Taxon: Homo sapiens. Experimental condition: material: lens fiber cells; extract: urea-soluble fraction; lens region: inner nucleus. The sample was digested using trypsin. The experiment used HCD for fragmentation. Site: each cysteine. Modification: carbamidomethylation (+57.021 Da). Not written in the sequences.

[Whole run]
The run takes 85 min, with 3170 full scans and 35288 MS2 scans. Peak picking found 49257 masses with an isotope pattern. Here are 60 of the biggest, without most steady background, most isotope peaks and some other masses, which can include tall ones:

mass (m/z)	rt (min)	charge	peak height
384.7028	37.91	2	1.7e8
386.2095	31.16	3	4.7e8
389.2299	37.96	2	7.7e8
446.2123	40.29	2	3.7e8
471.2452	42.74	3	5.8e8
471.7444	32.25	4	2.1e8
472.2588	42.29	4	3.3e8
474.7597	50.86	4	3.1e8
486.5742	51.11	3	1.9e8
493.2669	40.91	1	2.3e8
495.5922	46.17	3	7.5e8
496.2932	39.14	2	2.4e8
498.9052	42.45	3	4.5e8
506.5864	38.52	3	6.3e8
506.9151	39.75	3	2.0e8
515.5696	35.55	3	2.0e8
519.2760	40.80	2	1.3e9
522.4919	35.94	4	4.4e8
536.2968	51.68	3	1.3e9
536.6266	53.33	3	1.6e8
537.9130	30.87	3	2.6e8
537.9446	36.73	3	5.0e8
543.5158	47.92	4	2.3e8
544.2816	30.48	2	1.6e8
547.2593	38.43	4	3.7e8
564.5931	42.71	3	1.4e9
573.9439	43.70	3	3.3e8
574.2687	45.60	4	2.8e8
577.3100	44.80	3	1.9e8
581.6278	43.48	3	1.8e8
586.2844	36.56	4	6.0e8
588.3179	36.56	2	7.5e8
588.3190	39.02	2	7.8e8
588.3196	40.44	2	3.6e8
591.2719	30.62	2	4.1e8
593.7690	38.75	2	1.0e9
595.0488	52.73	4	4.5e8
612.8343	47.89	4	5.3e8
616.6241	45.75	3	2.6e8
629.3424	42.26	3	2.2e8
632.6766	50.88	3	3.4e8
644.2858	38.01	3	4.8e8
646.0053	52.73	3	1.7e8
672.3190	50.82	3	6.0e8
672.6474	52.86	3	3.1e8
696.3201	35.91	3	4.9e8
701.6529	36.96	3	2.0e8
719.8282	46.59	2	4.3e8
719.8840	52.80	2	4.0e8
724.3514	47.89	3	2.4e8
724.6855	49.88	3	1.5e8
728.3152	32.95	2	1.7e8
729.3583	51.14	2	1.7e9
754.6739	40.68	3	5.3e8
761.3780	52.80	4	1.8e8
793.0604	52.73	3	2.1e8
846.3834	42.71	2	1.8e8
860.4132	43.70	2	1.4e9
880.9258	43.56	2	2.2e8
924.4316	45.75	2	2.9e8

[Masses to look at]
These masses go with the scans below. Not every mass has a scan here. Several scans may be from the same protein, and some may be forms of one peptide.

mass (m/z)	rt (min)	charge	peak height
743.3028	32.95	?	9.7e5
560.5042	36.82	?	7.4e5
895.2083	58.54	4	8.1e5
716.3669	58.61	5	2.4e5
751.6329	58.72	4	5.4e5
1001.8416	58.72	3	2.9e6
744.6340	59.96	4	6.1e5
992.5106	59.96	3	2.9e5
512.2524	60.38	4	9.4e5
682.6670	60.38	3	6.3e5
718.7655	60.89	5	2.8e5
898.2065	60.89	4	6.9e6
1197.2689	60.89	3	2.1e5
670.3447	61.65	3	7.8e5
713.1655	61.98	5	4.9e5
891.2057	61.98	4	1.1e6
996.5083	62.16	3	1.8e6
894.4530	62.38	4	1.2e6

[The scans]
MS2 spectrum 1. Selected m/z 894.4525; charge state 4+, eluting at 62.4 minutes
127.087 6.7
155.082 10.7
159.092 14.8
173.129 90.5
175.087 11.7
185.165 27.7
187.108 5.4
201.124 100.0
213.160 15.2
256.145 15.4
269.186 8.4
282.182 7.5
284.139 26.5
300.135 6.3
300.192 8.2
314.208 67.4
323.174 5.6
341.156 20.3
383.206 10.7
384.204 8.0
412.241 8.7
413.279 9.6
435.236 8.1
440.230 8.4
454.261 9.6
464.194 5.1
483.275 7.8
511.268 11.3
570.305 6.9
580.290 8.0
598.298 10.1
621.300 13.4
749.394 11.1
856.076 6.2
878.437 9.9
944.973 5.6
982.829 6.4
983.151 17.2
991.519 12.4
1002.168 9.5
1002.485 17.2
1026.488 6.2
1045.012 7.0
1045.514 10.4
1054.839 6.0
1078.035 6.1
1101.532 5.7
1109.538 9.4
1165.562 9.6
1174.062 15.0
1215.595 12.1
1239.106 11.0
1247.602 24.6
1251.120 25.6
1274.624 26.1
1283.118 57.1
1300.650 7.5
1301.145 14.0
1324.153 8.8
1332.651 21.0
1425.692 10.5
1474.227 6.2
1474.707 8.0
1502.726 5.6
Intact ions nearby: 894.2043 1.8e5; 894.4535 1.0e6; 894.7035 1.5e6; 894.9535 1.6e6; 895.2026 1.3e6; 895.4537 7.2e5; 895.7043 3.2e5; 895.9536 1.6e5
Ion assignments:
435.236 y3
621.300 y5
749.394 y6
878.437 y7
991.519 y8
1045.514 y17^2+
1109.538 y18^2+
1174.062 y19^2+
1247.602 y20^2+
1283.118 y21^2+
1332.651 y22^2+
1425.692 y23^2+
1474.227 y24^2+
983.151 y24^3+
1502.726 y25^2+
1002.168 y25^3+
1054.839 y27^3+
201.124 b2
314.208 b3
413.279 b4
1165.562 y19-NH3^2+
1215.595 y20-CH4SO^2+
1239.106 y20-NH3^2+
1251.120 y21-CH4SO^2+
1274.624 y21-NH3^2+
1300.650 y22-CH4SO^2+
1324.153 y22-NH3^2+
173.129 a2
127.087 int GP-CO
155.082 int GP
185.165 int IV-CO
187.108 int VS
213.160 int IV
256.145 int PW-CO
282.182 int IVS-H2O
284.139 int PW
300.192 int IVS
440.230 int GPWV
159.092 Imm-W
1301.145 y22-CH4SO^2+ 13C
Top candidate: SIIVSAGPWVAFEQSN(deam)FRGEM(ox)FILEKGEYPR (prob. 40%) / SIIVSAGPWVAFEQ(deam)SNFRGEM(ox)FILEKGEYPR (prob. 35%) / none of these (prob. 25%)
Protein: Beta-crystallin B1 (CRYBB1, P53674), if the peptide is right

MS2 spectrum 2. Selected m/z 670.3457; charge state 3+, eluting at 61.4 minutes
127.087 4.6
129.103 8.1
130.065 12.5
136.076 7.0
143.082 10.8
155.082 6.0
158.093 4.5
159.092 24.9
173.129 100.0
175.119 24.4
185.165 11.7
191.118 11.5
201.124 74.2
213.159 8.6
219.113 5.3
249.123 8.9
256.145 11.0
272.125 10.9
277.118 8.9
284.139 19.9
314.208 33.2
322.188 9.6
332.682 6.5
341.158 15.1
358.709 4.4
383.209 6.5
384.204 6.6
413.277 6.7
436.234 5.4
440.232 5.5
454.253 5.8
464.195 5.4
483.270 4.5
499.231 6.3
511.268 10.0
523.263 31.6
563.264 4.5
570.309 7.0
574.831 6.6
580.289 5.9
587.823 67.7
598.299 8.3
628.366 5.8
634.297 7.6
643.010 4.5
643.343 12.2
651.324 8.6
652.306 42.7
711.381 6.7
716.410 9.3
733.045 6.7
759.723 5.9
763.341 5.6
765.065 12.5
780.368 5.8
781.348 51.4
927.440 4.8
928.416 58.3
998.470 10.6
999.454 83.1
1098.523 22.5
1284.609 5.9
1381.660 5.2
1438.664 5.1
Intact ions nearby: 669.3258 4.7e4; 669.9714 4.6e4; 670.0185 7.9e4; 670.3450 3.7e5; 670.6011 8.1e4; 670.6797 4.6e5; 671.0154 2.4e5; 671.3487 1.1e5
Ion assignments:
175.119 y1
322.188 y2
436.234 y3
523.263 y4
652.306 y5
781.348 y6
928.416 y7
999.454 y8
1098.523 y9
1284.609 y10
1381.660 y11
1438.664 y12
201.124 b2
314.208 b3
413.277 b4
628.366 b7
158.093 y1-NH3
634.297 y5-H2O
763.341 y6-H2O
173.129 a2
127.087 int GP-CO
155.082 int GP
185.165 int IV-CO
191.118 int AF-CO
213.159 int IV
219.113 int AF
249.123 int FE-CO
256.145 int PW-CO
277.118 int FE
284.139 int PW
383.209 int PWV
440.232 int GPWV
159.092 Imm-W
Top candidate: SIIVSAGPWVAFEQ(deam)SNFR (prob. 99%)
Protein: Beta-crystallin B1 (CRYBB1, P53674)

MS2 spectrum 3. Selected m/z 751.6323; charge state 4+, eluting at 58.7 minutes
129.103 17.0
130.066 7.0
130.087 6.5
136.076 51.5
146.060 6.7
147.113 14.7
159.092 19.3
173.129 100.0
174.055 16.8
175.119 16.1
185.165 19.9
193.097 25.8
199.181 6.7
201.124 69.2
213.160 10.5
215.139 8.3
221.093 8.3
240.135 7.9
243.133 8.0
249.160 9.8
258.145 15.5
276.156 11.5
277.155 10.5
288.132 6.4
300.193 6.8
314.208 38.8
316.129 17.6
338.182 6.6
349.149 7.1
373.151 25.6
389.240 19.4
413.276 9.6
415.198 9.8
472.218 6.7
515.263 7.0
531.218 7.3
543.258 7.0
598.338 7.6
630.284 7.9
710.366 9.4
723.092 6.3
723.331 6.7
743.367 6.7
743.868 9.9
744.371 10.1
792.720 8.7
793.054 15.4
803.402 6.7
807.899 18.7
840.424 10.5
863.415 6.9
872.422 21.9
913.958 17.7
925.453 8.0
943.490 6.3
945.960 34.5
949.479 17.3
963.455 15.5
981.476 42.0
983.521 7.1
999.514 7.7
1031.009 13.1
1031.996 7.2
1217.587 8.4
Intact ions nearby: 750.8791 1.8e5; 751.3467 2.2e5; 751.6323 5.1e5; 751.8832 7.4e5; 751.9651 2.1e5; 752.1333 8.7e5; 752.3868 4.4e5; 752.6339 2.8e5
Compared with scan 2, this peptide measures about 994.48 Da heavier. Recurring here: that scan's b2, b3 and b4.
Ion assignments:
147.113 y1
276.156 y2
389.240 y3
743.868 y12^2+
807.899 y13^2+
872.422 y14^2+
945.960 y15^2+
981.476 y16^2+
1031.009 y17^2+
792.720 y19^3+
201.124 b2
314.208 b3
413.276 b4
943.490 b9
129.103 y1-H2O
130.087 y1-NH3
258.145 y2-H2O
840.424 y14-CH4SO^2+
863.415 y14-H2O^2+
913.958 y15-CH4SO^2+
949.479 y16-CH4SO^2+
173.129 a2
185.165 int IV-CO
213.160 int IV
215.139 int LE-CO
243.133 int LE
288.132 int PW(diox)-CO
300.193 int IVS
316.129 int PW(diox)
349.149 int SNF
373.151 int GPW(diox)
415.198 int PW(diox)V
472.218 int GPW(diox)V
159.092 Imm-W
744.371 y12^2+ 13C
793.054 y19^3+ 13C
Top candidate: SIIVSAGPW(diox)VAFEQSNFRGEM(ox)FILEK (prob. 85%) / none of these (prob. 15%)
Protein: Beta-crystallin B1 (CRYBB1, P53674)

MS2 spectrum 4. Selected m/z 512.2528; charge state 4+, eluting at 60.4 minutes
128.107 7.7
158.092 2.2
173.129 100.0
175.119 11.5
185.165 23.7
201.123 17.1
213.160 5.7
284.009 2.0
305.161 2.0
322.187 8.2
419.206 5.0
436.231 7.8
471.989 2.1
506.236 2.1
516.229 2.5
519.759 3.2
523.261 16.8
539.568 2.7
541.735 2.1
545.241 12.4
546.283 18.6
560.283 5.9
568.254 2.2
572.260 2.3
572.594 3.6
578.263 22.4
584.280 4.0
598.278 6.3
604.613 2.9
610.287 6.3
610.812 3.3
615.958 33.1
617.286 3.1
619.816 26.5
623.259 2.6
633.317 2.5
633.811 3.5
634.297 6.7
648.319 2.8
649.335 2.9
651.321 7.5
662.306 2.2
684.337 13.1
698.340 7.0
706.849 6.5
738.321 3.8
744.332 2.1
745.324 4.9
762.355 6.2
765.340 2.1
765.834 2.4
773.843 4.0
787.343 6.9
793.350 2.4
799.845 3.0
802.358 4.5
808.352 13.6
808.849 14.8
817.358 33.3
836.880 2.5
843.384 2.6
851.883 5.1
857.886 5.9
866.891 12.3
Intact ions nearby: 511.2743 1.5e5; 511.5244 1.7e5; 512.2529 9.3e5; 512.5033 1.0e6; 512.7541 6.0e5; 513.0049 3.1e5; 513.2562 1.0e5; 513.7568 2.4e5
Relative to scan 2, this peptide measures about 36.97 Da heavier. Shared peaks include scan 2's b2, y1, y2, y3 and y4.
Ion assignments:
175.119 y1
322.187 y2
436.231 y3
523.261 y4
651.321 y5
568.254 y9^2+
738.321 y12^2+
773.843 y13^2+
817.358 y14^2+
866.891 y15^2+
201.123 b2
158.092 y1-NH3
305.161 y2-NH3
419.206 y3-NH3
506.236 y4-NH3
633.317 y5-H2O
634.297 y5-NH3
765.340 y13-NH3^2+
808.352 y14-H2O^2+
808.849 y14-NH3^2+
857.886 y15-H2O^2+
173.129 a2
185.165 int IV-CO
213.160 int IV
Top candidate: SIIVSAGPWVAFEQSNFR, carrying a potassium ion in place of a proton (+37.956 Da) at an undetermined site (prob. 90%)
Protein: Beta-crystallin B1 (CRYBB1, P53674)

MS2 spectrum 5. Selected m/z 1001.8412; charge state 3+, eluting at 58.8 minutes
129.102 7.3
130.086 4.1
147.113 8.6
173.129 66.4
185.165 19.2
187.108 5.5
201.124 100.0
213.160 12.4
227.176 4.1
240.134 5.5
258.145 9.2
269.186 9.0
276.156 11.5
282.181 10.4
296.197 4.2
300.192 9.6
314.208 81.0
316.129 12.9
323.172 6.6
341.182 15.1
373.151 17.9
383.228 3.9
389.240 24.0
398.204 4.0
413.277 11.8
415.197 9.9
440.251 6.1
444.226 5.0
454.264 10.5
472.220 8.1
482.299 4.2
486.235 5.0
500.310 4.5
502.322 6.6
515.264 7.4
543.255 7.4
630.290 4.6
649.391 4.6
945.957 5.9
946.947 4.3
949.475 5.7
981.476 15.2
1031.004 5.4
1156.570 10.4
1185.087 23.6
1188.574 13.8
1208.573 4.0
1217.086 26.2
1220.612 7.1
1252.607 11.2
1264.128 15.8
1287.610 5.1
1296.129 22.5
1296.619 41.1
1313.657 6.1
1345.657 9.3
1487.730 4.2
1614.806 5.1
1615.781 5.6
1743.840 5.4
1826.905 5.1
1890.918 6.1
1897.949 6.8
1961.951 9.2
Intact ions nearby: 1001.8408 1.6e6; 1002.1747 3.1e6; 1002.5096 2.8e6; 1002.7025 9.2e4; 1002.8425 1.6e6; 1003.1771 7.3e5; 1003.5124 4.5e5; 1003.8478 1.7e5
Same neutral mass as scan 3, at another charge and at about the same time. Recurring here: that scan's b3, b4, y1, y2, y3, y15^2+, y16^2+ and y17^2+.
Ion assignments:
147.113 y1
276.156 y2
389.240 y3
502.322 y4
649.391 y5
1614.806 y13
1743.840 y14
1890.918 y15
945.957 y15^2+
1961.951 y16
981.476 y16^2+
1031.004 y17^2+
1188.574 y19^2+
1217.086 y20^2+
1252.607 y21^2+
1296.129 y22^2+
1345.657 y23^2+
201.124 b2
314.208 b3
413.277 b4
500.310 b5
129.102 y1-H2O
130.086 y1-NH3
258.145 y2-H2O
1826.905 y15-CH4SO
1897.949 y16-CH4SO
949.475 y16-CH4SO^2+
1156.570 y19-CH4SO^2+
1185.087 y20-CH4SO^2+
1208.573 y20-NH3^2+
1287.610 y22-NH3^2+
1313.657 y23-CH4SO^2+
296.197 b3-H2O
482.299 b5-H2O
173.129 a2
185.165 int IV-CO
187.108 int VS
213.160 int IV
227.176 int II
282.181 int IVS-H2O
300.192 int IVS
316.129 int PW(diox)
373.151 int GPW(diox)
415.197 int PW(diox)V
472.220 int GPW(diox)V
486.235 int PW(diox)VA
Top candidate: SIIVSAGPW(diox)VAFEQSNFRGEM(ox)FILEK (prob. 85%) / none of these (prob. 15%)
Protein: Beta-crystallin B1 (CRYBB1, P53674)

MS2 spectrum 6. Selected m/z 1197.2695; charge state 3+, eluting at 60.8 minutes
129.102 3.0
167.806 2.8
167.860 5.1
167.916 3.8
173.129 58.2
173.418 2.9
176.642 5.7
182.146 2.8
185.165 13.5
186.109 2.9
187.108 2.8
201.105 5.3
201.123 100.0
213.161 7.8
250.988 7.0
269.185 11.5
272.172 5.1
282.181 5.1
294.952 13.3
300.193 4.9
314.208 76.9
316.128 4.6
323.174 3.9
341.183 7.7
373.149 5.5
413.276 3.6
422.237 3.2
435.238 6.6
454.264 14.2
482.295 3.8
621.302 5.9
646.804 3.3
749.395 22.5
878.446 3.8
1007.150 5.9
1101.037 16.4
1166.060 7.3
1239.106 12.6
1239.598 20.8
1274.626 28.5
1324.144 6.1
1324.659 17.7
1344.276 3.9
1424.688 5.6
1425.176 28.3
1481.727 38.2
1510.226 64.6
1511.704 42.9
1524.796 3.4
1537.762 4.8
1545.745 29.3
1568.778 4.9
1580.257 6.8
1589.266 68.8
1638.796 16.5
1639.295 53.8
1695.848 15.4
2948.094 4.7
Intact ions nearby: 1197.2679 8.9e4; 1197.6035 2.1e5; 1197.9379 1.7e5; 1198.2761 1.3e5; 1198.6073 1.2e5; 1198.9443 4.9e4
Against scan 5, this peptide measures about 586.28 Da heavier. Shared peaks include scan 5's b2, b3 and b4. Moved by the same mass, divided by the ion's charge: scan 5's y15^2+ to 1239.106 (y20^2+ here), y16^2+ to 1274.626 (y21^2+ here), y17^2+ to 1324.144 (y22^2+ here), y19^2+ to 1481.727 (y24^2+ here), y20^2+ to 1510.226 (y25^2+ here).
Ion assignments:
272.172 y2
435.238 y3
621.302 y5
749.395 y6
878.446 y7
1568.778 y13
1101.037 y18^2+
1239.106 y20^2+
1274.626 y21^2+
1324.144 y22^2+
1481.727 y24^2+
1510.226 y25^2+
1545.745 y26^2+
1589.266 y27^2+
1638.796 y28^2+
201.123 b2
314.208 b3
413.276 b4
1424.688 y23-NH3^2+
1580.257 y27-H2O^2+
482.295 b5-H2O
173.129 a2
185.165 int IV-CO
187.108 int VS
213.161 int IV
282.181 int IVS-H2O
300.193 int IVS
316.128 int PW(diox)
373.149 int GPW(diox)
1239.598 y20^2+ 13C
1639.295 y28^2+ 13C
Top candidate: SIIVSAGPW(diox)VAFEQSNFRGEMFILEKGEYPR (prob. 85%) / none of these (prob. 15%)
Protein: Beta-crystallin B1 (CRYBB1, P53674)

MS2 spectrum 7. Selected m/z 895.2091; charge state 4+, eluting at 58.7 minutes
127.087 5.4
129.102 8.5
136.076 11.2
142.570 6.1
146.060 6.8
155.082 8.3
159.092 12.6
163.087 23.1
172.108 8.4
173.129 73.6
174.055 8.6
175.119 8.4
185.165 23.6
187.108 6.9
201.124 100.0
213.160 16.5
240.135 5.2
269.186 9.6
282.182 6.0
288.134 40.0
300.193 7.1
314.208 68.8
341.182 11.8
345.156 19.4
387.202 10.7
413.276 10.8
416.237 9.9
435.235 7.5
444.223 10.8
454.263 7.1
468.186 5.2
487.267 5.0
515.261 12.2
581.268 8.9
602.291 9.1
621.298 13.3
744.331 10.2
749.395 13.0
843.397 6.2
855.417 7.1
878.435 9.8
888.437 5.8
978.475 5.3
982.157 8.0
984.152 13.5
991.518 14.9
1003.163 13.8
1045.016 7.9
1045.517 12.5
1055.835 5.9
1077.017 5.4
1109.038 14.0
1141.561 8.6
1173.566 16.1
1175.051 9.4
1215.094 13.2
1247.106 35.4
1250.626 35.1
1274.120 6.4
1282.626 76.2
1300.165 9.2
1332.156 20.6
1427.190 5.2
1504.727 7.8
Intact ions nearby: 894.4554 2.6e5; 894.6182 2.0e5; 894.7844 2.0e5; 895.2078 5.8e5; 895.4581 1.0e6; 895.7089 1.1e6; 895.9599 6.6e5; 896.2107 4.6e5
Compared with scan 6, the neutral mass is about 11.98 Da lighter. Shared peaks include scan 6's b2, b3, b4, y3, y5, y6 and y7.
Ion assignments:
175.119 y1
435.235 y3
621.298 y5
749.395 y6
878.435 y7
991.518 y8
1045.016 y17^2+
1109.038 y18^2+
1173.566 y19^2+
1247.106 y20^2+
1282.626 y21^2+
855.417 y21^3+
1332.156 y22^2+
888.437 y22^3+
1427.190 y23^2+
984.152 y24^3+
1003.163 y25^3+
1055.835 y27^3+
201.124 b2
314.208 b3
413.276 b4
487.267 y8-H2O^2+
1141.561 y19-CH4SO^2+
1215.094 y20-CH4SO^2+
1250.626 y21-CH4SO^2+
1274.120 y21-NH3^2+
173.129 a2
127.087 int GP-CO
155.082 int GP
185.165 int IV-CO
187.108 int VS
213.160 int IV
282.182 int IVS-H2O
288.134 int PW(kyn)
300.193 int IVS
345.156 int GPW(kyn)
387.202 int PW(kyn)V
444.223 int GPW(kyn)V
136.076 Imm-Y
159.092 Imm-W
1045.517 y17^2+ 13C
Top candidate: SIIVSAGPW(kyn)VAFEQSNFRGEM(ox)FILEKGEYPR (prob. 90%)
Protein: Beta-crystallin B1 (CRYBB1, P53674)

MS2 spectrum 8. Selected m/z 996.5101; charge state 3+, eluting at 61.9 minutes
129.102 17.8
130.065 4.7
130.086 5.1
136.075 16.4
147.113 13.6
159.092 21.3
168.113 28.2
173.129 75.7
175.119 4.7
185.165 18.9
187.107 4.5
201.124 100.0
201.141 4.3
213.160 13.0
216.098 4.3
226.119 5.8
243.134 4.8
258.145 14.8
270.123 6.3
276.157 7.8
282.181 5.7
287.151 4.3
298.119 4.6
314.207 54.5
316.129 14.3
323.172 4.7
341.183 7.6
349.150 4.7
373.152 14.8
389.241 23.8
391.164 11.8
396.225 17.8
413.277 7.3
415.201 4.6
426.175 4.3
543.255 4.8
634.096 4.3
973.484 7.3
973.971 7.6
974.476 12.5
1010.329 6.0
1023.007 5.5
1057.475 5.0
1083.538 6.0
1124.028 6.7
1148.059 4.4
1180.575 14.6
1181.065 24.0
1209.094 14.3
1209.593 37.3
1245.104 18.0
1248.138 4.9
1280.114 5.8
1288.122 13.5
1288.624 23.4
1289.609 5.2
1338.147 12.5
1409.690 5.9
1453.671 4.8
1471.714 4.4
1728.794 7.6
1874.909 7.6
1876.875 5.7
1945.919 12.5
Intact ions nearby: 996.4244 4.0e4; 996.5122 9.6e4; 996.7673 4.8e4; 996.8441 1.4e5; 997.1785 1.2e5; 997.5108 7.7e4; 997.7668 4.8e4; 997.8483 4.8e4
Ion assignments:
147.113 y1
276.157 y2
389.241 y3
1874.909 y15
1945.919 y16
973.484 y16^2+
1023.007 y17^2+
1180.575 y19^2+
1209.094 y20^2+
1288.122 y22^2+
201.124 b2
314.207 b3
413.277 b4
129.102 y1-H2O
130.086 y1-NH3
258.145 y2-H2O
173.129 a2
185.165 int IV-CO
187.107 int VS
213.160 int IV
216.098 int QS
226.119 int AGP
243.134 int LE
316.129 int PW(diox)
349.150 int SNF
373.152 int GPW(diox)
415.201 int PW(diox)V
159.092 Imm-W
1209.593 y20^2+ 13C
1288.624 y22^2+ 13C
Top candidate: SIIVSAGPW(diox)VAFEQSNFRGEMFILEK (prob. 40%) / none of these (prob. 60%)
Protein: Beta-crystallin B1 (CRYBB1, P53674), if the peptide is right

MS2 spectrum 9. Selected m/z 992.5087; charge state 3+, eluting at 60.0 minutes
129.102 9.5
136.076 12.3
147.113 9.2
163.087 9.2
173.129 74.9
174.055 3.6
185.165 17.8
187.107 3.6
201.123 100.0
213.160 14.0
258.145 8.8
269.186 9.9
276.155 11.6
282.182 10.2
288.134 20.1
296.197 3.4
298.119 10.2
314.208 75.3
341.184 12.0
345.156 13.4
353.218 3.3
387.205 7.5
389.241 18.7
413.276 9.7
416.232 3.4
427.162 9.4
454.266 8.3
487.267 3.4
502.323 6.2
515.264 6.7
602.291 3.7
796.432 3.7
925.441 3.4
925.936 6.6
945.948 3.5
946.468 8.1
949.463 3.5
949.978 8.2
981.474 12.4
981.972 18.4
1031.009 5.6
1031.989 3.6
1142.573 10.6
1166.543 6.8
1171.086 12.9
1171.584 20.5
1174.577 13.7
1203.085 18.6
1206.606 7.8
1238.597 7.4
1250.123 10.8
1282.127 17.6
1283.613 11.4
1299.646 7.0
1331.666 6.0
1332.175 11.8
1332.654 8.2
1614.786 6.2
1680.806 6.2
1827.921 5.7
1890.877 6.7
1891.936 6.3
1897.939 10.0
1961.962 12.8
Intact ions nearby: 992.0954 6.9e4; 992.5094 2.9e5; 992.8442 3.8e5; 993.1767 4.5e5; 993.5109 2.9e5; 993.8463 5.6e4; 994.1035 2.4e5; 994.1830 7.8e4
Compared with scan 7, the neutral mass is about 602.30 Da lighter. Recurring here: that scan's b2, b3 and b4. Shifted by that mass, divided by the ion's charge: that scan's y20^2+ to 945.948 (y15^2+ here), y21^2+ to 981.474 (y16^2+ here), y22^2+ to 1031.009 (y17^2+ here).
Ion assignments:
147.113 y1
276.155 y2
389.241 y3
502.323 y4
796.432 y6
1614.786 y13
945.948 y15^2+
1961.962 y16
981.474 y16^2+
1031.009 y17^2+
1174.577 y19^2+
1203.085 y20^2+
1238.597 y21^2+
1282.127 y22^2+
1331.666 y23^2+
201.123 b2
314.208 b3
413.276 b4
129.102 y1-H2O
258.145 y2-H2O
1897.939 y16-CH4SO
1142.573 y19-CH4SO^2+
1171.086 y20-CH4SO^2+
1206.606 y21-CH4SO^2+
1250.123 y22-CH4SO^2+
1299.646 y23-CH4SO^2+
296.197 b3-H2O
173.129 a2
185.165 int IV-CO
187.107 int VS
213.160 int IV
288.134 int PW(kyn)
345.156 int GPW(kyn)
387.205 int PW(kyn)V
981.972 y16^2+ 13C
1171.584 y20-CH4SO^2+ 13C
1332.175 y23^2+ 13C
Top candidate: SIIVSAGPW(kyn)VAFEQSNFRGEM(ox)FILEK (prob. 85%) / none of these (prob. 15%)
Protein: Beta-crystallin B1 (CRYBB1, P53674)

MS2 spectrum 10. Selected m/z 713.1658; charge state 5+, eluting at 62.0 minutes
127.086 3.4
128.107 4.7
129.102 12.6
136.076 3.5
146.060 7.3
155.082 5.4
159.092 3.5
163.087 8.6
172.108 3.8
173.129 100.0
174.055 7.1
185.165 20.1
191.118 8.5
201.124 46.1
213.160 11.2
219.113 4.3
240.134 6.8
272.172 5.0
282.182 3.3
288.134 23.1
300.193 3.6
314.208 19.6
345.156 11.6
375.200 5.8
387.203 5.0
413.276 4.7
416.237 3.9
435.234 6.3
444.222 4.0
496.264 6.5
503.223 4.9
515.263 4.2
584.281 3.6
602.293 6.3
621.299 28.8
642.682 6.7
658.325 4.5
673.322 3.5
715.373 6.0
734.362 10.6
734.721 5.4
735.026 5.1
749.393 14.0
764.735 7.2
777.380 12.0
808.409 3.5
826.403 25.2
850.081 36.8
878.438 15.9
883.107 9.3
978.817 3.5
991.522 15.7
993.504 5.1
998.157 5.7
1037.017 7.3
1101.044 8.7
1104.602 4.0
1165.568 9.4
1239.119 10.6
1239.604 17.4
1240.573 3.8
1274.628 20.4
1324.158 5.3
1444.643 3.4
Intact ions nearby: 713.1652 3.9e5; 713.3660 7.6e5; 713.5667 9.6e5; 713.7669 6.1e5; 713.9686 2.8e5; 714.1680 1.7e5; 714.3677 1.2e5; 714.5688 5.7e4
Against scan 7, the neutral mass is about 16.01 Da lighter. Shared peaks include that scan's b2, b3, b4, y3, y5, y6, y7 and y8. Shifted by that mass, divided by the ion's charge: that scan's y17^2+ to 1037.017, y18^2+ to 1101.044, y19^2+ to 1165.568, y21^2+ to 1274.628, y21^3+ to 850.081.
Ion assignments:
272.172 y2
435.234 y3
621.299 y5
749.393 y6
375.200 y6^2+
878.438 y7
991.522 y8
496.264 y8^2+
1104.602 y9
993.504 y16^2+
1037.017 y17^2+
1101.044 y18^2+
734.362 y18^3+
1165.568 y19^2+
777.380 y19^3+
826.403 y20^3+
1274.628 y21^2+
850.081 y21^3+
1324.158 y22^2+
883.107 y22^3+
978.817 y24^3+
201.124 b2
314.208 b3
413.276 b4
173.129 a2
127.086 int GP-CO
155.082 int GP
185.165 int IV-CO
191.118 int AF-CO
213.160 int IV
219.113 int AF
282.182 int IVS-H2O
288.134 int PW(kyn)
300.193 int IVS
345.156 int GPW(kyn)
387.203 int PW(kyn)V
444.222 int GPW(kyn)V
136.076 Imm-Y
159.092 Imm-W
Top candidate: SIIVSAGPW(kyn)VAFEQSNFRGEMFILEKGEYPR (prob. 80%) / none of these (prob. 20%)
Protein: Beta-crystallin B1 (CRYBB1, P53674), if the peptide is right

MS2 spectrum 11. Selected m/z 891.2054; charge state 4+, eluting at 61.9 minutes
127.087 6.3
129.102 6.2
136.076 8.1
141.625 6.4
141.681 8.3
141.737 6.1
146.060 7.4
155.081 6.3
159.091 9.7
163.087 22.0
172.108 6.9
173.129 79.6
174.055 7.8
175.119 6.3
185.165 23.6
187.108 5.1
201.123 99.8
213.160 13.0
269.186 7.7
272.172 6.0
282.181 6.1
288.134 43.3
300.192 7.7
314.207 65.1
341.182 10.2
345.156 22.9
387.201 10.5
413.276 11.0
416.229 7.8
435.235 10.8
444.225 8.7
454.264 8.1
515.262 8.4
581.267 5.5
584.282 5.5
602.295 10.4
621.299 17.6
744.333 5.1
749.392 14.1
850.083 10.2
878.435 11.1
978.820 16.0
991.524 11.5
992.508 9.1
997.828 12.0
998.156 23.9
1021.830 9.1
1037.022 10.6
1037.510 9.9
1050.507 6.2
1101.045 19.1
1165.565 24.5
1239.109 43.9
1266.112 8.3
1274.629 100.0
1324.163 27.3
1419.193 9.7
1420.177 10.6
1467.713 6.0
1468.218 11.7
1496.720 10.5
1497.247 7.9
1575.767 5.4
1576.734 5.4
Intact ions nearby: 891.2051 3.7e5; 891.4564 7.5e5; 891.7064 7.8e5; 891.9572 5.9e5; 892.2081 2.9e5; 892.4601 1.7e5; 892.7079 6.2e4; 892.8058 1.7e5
Relative to scan 7, this peptide measures about 16.01 Da lighter. Recurring here: scan 7's b3, b4, y1, y3, y5, y6, y7 and y8. Moved by the same mass, divided by the ion's charge: scan 7's y17^2+ to 1037.022, y18^2+ to 1101.045, y19^2+ to 1165.565, y20^2+ to 1239.109, y21^2+ to 1274.629.
Ion assignments:
175.119 y1
272.172 y2
435.235 y3
621.299 y5
749.392 y6
878.435 y7
991.524 y8
1037.022 y17^2+
1101.045 y18^2+
1165.565 y19^2+
1239.109 y20^2+
1274.629 y21^2+
850.083 y21^3+
1324.163 y22^2+
1419.193 y23^2+
1467.713 y24^2+
978.820 y24^3+
997.828 y25^3+
1050.507 y27^3+
201.123 b2
314.207 b3
413.276 b4
1266.112 y21-NH3^2+
173.129 a2
127.087 int GP-CO
155.081 int GP
185.165 int IV-CO
187.108 int VS
213.160 int IV
282.181 int IVS-H2O
288.134 int PW(kyn)
300.192 int IVS
345.156 int GPW(kyn)
387.201 int PW(kyn)V
444.225 int GPW(kyn)V
136.076 Imm-Y
159.091 Imm-W
998.156 y25^3+ 13C
1468.218 y24^2+ 13C
Top candidate: SIIVSAGPW(kyn)VAFEQSNFRGEMFILEKGEYPR (prob. 90%)
Protein: Beta-crystallin B1 (CRYBB1, P53674)

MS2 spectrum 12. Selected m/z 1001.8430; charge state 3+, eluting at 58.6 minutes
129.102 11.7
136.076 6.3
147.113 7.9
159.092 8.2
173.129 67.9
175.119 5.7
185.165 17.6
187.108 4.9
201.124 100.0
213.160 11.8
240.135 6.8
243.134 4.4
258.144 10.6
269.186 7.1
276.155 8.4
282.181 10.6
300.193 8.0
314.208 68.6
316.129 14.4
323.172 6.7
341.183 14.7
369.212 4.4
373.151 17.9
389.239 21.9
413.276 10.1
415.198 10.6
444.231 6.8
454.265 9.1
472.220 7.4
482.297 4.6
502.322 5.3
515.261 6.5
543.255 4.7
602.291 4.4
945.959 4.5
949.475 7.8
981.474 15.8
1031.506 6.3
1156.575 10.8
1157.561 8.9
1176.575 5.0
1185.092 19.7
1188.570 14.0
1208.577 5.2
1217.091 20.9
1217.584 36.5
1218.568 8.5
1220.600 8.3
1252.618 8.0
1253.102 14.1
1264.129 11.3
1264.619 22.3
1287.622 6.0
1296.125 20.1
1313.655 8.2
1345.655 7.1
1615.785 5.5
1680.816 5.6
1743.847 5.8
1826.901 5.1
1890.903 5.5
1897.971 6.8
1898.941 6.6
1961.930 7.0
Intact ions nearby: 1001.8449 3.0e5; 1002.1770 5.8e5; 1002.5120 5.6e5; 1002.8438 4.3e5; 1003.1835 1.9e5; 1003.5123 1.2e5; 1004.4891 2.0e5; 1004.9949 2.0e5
Same precursor as scan 5 and at about the same time. Recurring here: that scan's y15, y15^2+, y16, y16^2+, y19^2+, y20^2+, y22^2+ and y23^2+.
Ion assignments:
147.113 y1
276.155 y2
389.239 y3
502.322 y4
1743.847 y14
1890.903 y15
945.959 y15^2+
1961.930 y16
981.474 y16^2+
1188.570 y19^2+
1217.091 y20^2+
1296.125 y22^2+
1345.655 y23^2+
201.124 b2
314.208 b3
413.276 b4
129.102 y1-H2O
258.144 y2-H2O
1826.901 y15-CH4SO
949.475 y16-CH4SO^2+
1156.575 y19-CH4SO^2+
1208.577 y20-NH3^2+
1313.655 y23-CH4SO^2+
482.297 b5-H2O
1031.506 b19-NH3^2+
173.129 a2
185.165 int IV-CO
187.108 int VS
213.160 int IV
243.134 int LE
282.181 int IVS-H2O
300.193 int IVS
316.129 int PW(diox)
373.151 int GPW(diox)
415.198 int PW(diox)V
472.220 int GPW(diox)V
159.092 Imm-W
1217.584 y20^2+ 13C
Top candidate: SIIVSAGPW(diox)VAFEQSNFRGEM(ox)FILEK (prob. 85%) / none of these (prob. 15%)
Protein: Beta-crystallin B1 (CRYBB1, P53674)

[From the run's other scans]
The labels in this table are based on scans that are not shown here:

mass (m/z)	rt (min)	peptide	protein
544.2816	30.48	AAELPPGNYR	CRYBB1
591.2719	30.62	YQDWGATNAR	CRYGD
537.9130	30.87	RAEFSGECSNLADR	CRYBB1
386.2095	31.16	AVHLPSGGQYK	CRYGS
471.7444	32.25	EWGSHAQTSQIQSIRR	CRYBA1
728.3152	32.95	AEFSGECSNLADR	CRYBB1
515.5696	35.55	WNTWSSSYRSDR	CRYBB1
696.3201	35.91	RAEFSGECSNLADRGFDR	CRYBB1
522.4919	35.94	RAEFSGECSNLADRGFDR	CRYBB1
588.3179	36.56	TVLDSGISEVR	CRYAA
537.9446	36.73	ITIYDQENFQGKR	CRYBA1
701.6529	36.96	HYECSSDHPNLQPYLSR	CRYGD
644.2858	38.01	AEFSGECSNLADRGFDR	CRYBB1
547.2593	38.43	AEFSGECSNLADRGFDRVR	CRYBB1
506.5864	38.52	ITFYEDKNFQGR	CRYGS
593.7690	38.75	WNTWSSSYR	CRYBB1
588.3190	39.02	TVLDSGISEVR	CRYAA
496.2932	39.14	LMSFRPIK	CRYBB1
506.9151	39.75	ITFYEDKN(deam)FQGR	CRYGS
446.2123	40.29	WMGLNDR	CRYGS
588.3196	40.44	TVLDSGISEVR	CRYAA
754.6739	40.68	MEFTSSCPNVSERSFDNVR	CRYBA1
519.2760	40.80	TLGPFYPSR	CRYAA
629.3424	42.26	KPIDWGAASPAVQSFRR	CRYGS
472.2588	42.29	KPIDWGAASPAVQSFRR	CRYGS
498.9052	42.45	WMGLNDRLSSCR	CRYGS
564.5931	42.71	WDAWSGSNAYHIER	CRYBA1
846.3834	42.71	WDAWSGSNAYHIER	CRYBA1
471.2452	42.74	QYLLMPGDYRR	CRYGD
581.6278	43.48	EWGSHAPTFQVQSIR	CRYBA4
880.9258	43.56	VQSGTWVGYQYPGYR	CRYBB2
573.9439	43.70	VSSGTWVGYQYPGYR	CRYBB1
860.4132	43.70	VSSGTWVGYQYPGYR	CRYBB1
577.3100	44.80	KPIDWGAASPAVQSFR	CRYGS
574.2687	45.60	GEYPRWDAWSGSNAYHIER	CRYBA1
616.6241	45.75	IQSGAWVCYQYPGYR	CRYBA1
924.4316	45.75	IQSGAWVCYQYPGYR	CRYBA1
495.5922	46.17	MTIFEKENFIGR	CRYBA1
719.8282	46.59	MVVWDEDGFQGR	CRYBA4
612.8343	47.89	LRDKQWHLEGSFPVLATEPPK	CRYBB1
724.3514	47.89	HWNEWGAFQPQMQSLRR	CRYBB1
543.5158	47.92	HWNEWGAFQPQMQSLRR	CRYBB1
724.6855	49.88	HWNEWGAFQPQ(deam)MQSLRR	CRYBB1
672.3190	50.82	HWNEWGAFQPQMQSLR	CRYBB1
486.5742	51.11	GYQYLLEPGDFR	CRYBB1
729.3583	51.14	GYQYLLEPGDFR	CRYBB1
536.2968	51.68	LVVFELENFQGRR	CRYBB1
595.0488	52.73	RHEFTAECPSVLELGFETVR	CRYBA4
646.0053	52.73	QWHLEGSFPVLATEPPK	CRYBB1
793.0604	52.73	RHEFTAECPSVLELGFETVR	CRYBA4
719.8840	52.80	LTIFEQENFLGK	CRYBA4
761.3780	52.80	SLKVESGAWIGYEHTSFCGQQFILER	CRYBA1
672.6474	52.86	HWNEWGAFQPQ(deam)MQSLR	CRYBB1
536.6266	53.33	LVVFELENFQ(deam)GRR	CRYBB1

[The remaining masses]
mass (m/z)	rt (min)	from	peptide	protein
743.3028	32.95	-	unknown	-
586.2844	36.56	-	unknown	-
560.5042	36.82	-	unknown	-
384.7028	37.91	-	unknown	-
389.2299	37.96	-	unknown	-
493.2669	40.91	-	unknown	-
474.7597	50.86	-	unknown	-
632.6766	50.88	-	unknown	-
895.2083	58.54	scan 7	SIIVSAGPW(kyn)VAFEQSNFRGEM(ox)FILEKGEYPR	CRYBB1
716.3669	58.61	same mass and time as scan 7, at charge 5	SIIVSAGPW(kyn)VAFEQSNFRGEM(ox)FILEKGEYPR	CRYBB1
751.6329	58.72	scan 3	SIIVSAGPW(diox)VAFEQSNFRGEM(ox)FILEK	CRYBB1
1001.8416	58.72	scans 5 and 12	SIIVSAGPW(diox)VAFEQSNFRGEM(ox)FILEK	CRYBB1
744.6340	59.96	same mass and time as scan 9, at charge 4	SIIVSAGPW(kyn)VAFEQSNFRGEM(ox)FILEK	CRYBB1
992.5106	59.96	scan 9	SIIVSAGPW(kyn)VAFEQSNFRGEM(ox)FILEK	CRYBB1
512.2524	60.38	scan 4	SIIVSAGPWVAFEQSNFR with a potassium ion in place of a proton (+37.956 Da) (unlocalised)	CRYBB1
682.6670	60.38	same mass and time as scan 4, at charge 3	SIIVSAGPWVAFEQSNFR with a potassium ion in place of a proton (+37.956 Da) (unlocalised)	CRYBB1
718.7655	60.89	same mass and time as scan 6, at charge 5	SIIVSAGPW(diox)VAFEQSNFRGEMFILEKGEYPR	CRYBB1
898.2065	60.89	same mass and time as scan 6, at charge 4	SIIVSAGPW(diox)VAFEQSNFRGEMFILEKGEYPR	CRYBB1
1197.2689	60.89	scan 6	SIIVSAGPW(diox)VAFEQSNFRGEMFILEKGEYPR	CRYBB1
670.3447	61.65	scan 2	SIIVSAGPWVAFEQ(deam)SNFR	CRYBB1
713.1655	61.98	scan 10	SIIVSAGPW(kyn)VAFEQSNFRGEMFILEKGEYPR (uncertain)	CRYBB1, if the peptide is right
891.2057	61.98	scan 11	SIIVSAGPW(kyn)VAFEQSNFRGEMFILEKGEYPR	CRYBB1
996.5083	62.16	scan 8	SIIVSAGPW(diox)VAFEQSNFRGEMFILEK (only a guess)	CRYBB1, if the peptide is right
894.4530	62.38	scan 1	SIIVSAGPWVAFEQSN(deam)FRGEM(ox)FILEKGEYPR (only a guess)	CRYBB1, if the peptide is right

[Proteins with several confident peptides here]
- Scans 2, 3, 4, 5, 6, 7, 9, 11 and 12: 3 peptides of Beta-crystallin B1 (CRYBB1, P53674). These scans cover residues 93-123 of its 252 residues. Scans 1, 8 and 10 may belong here too.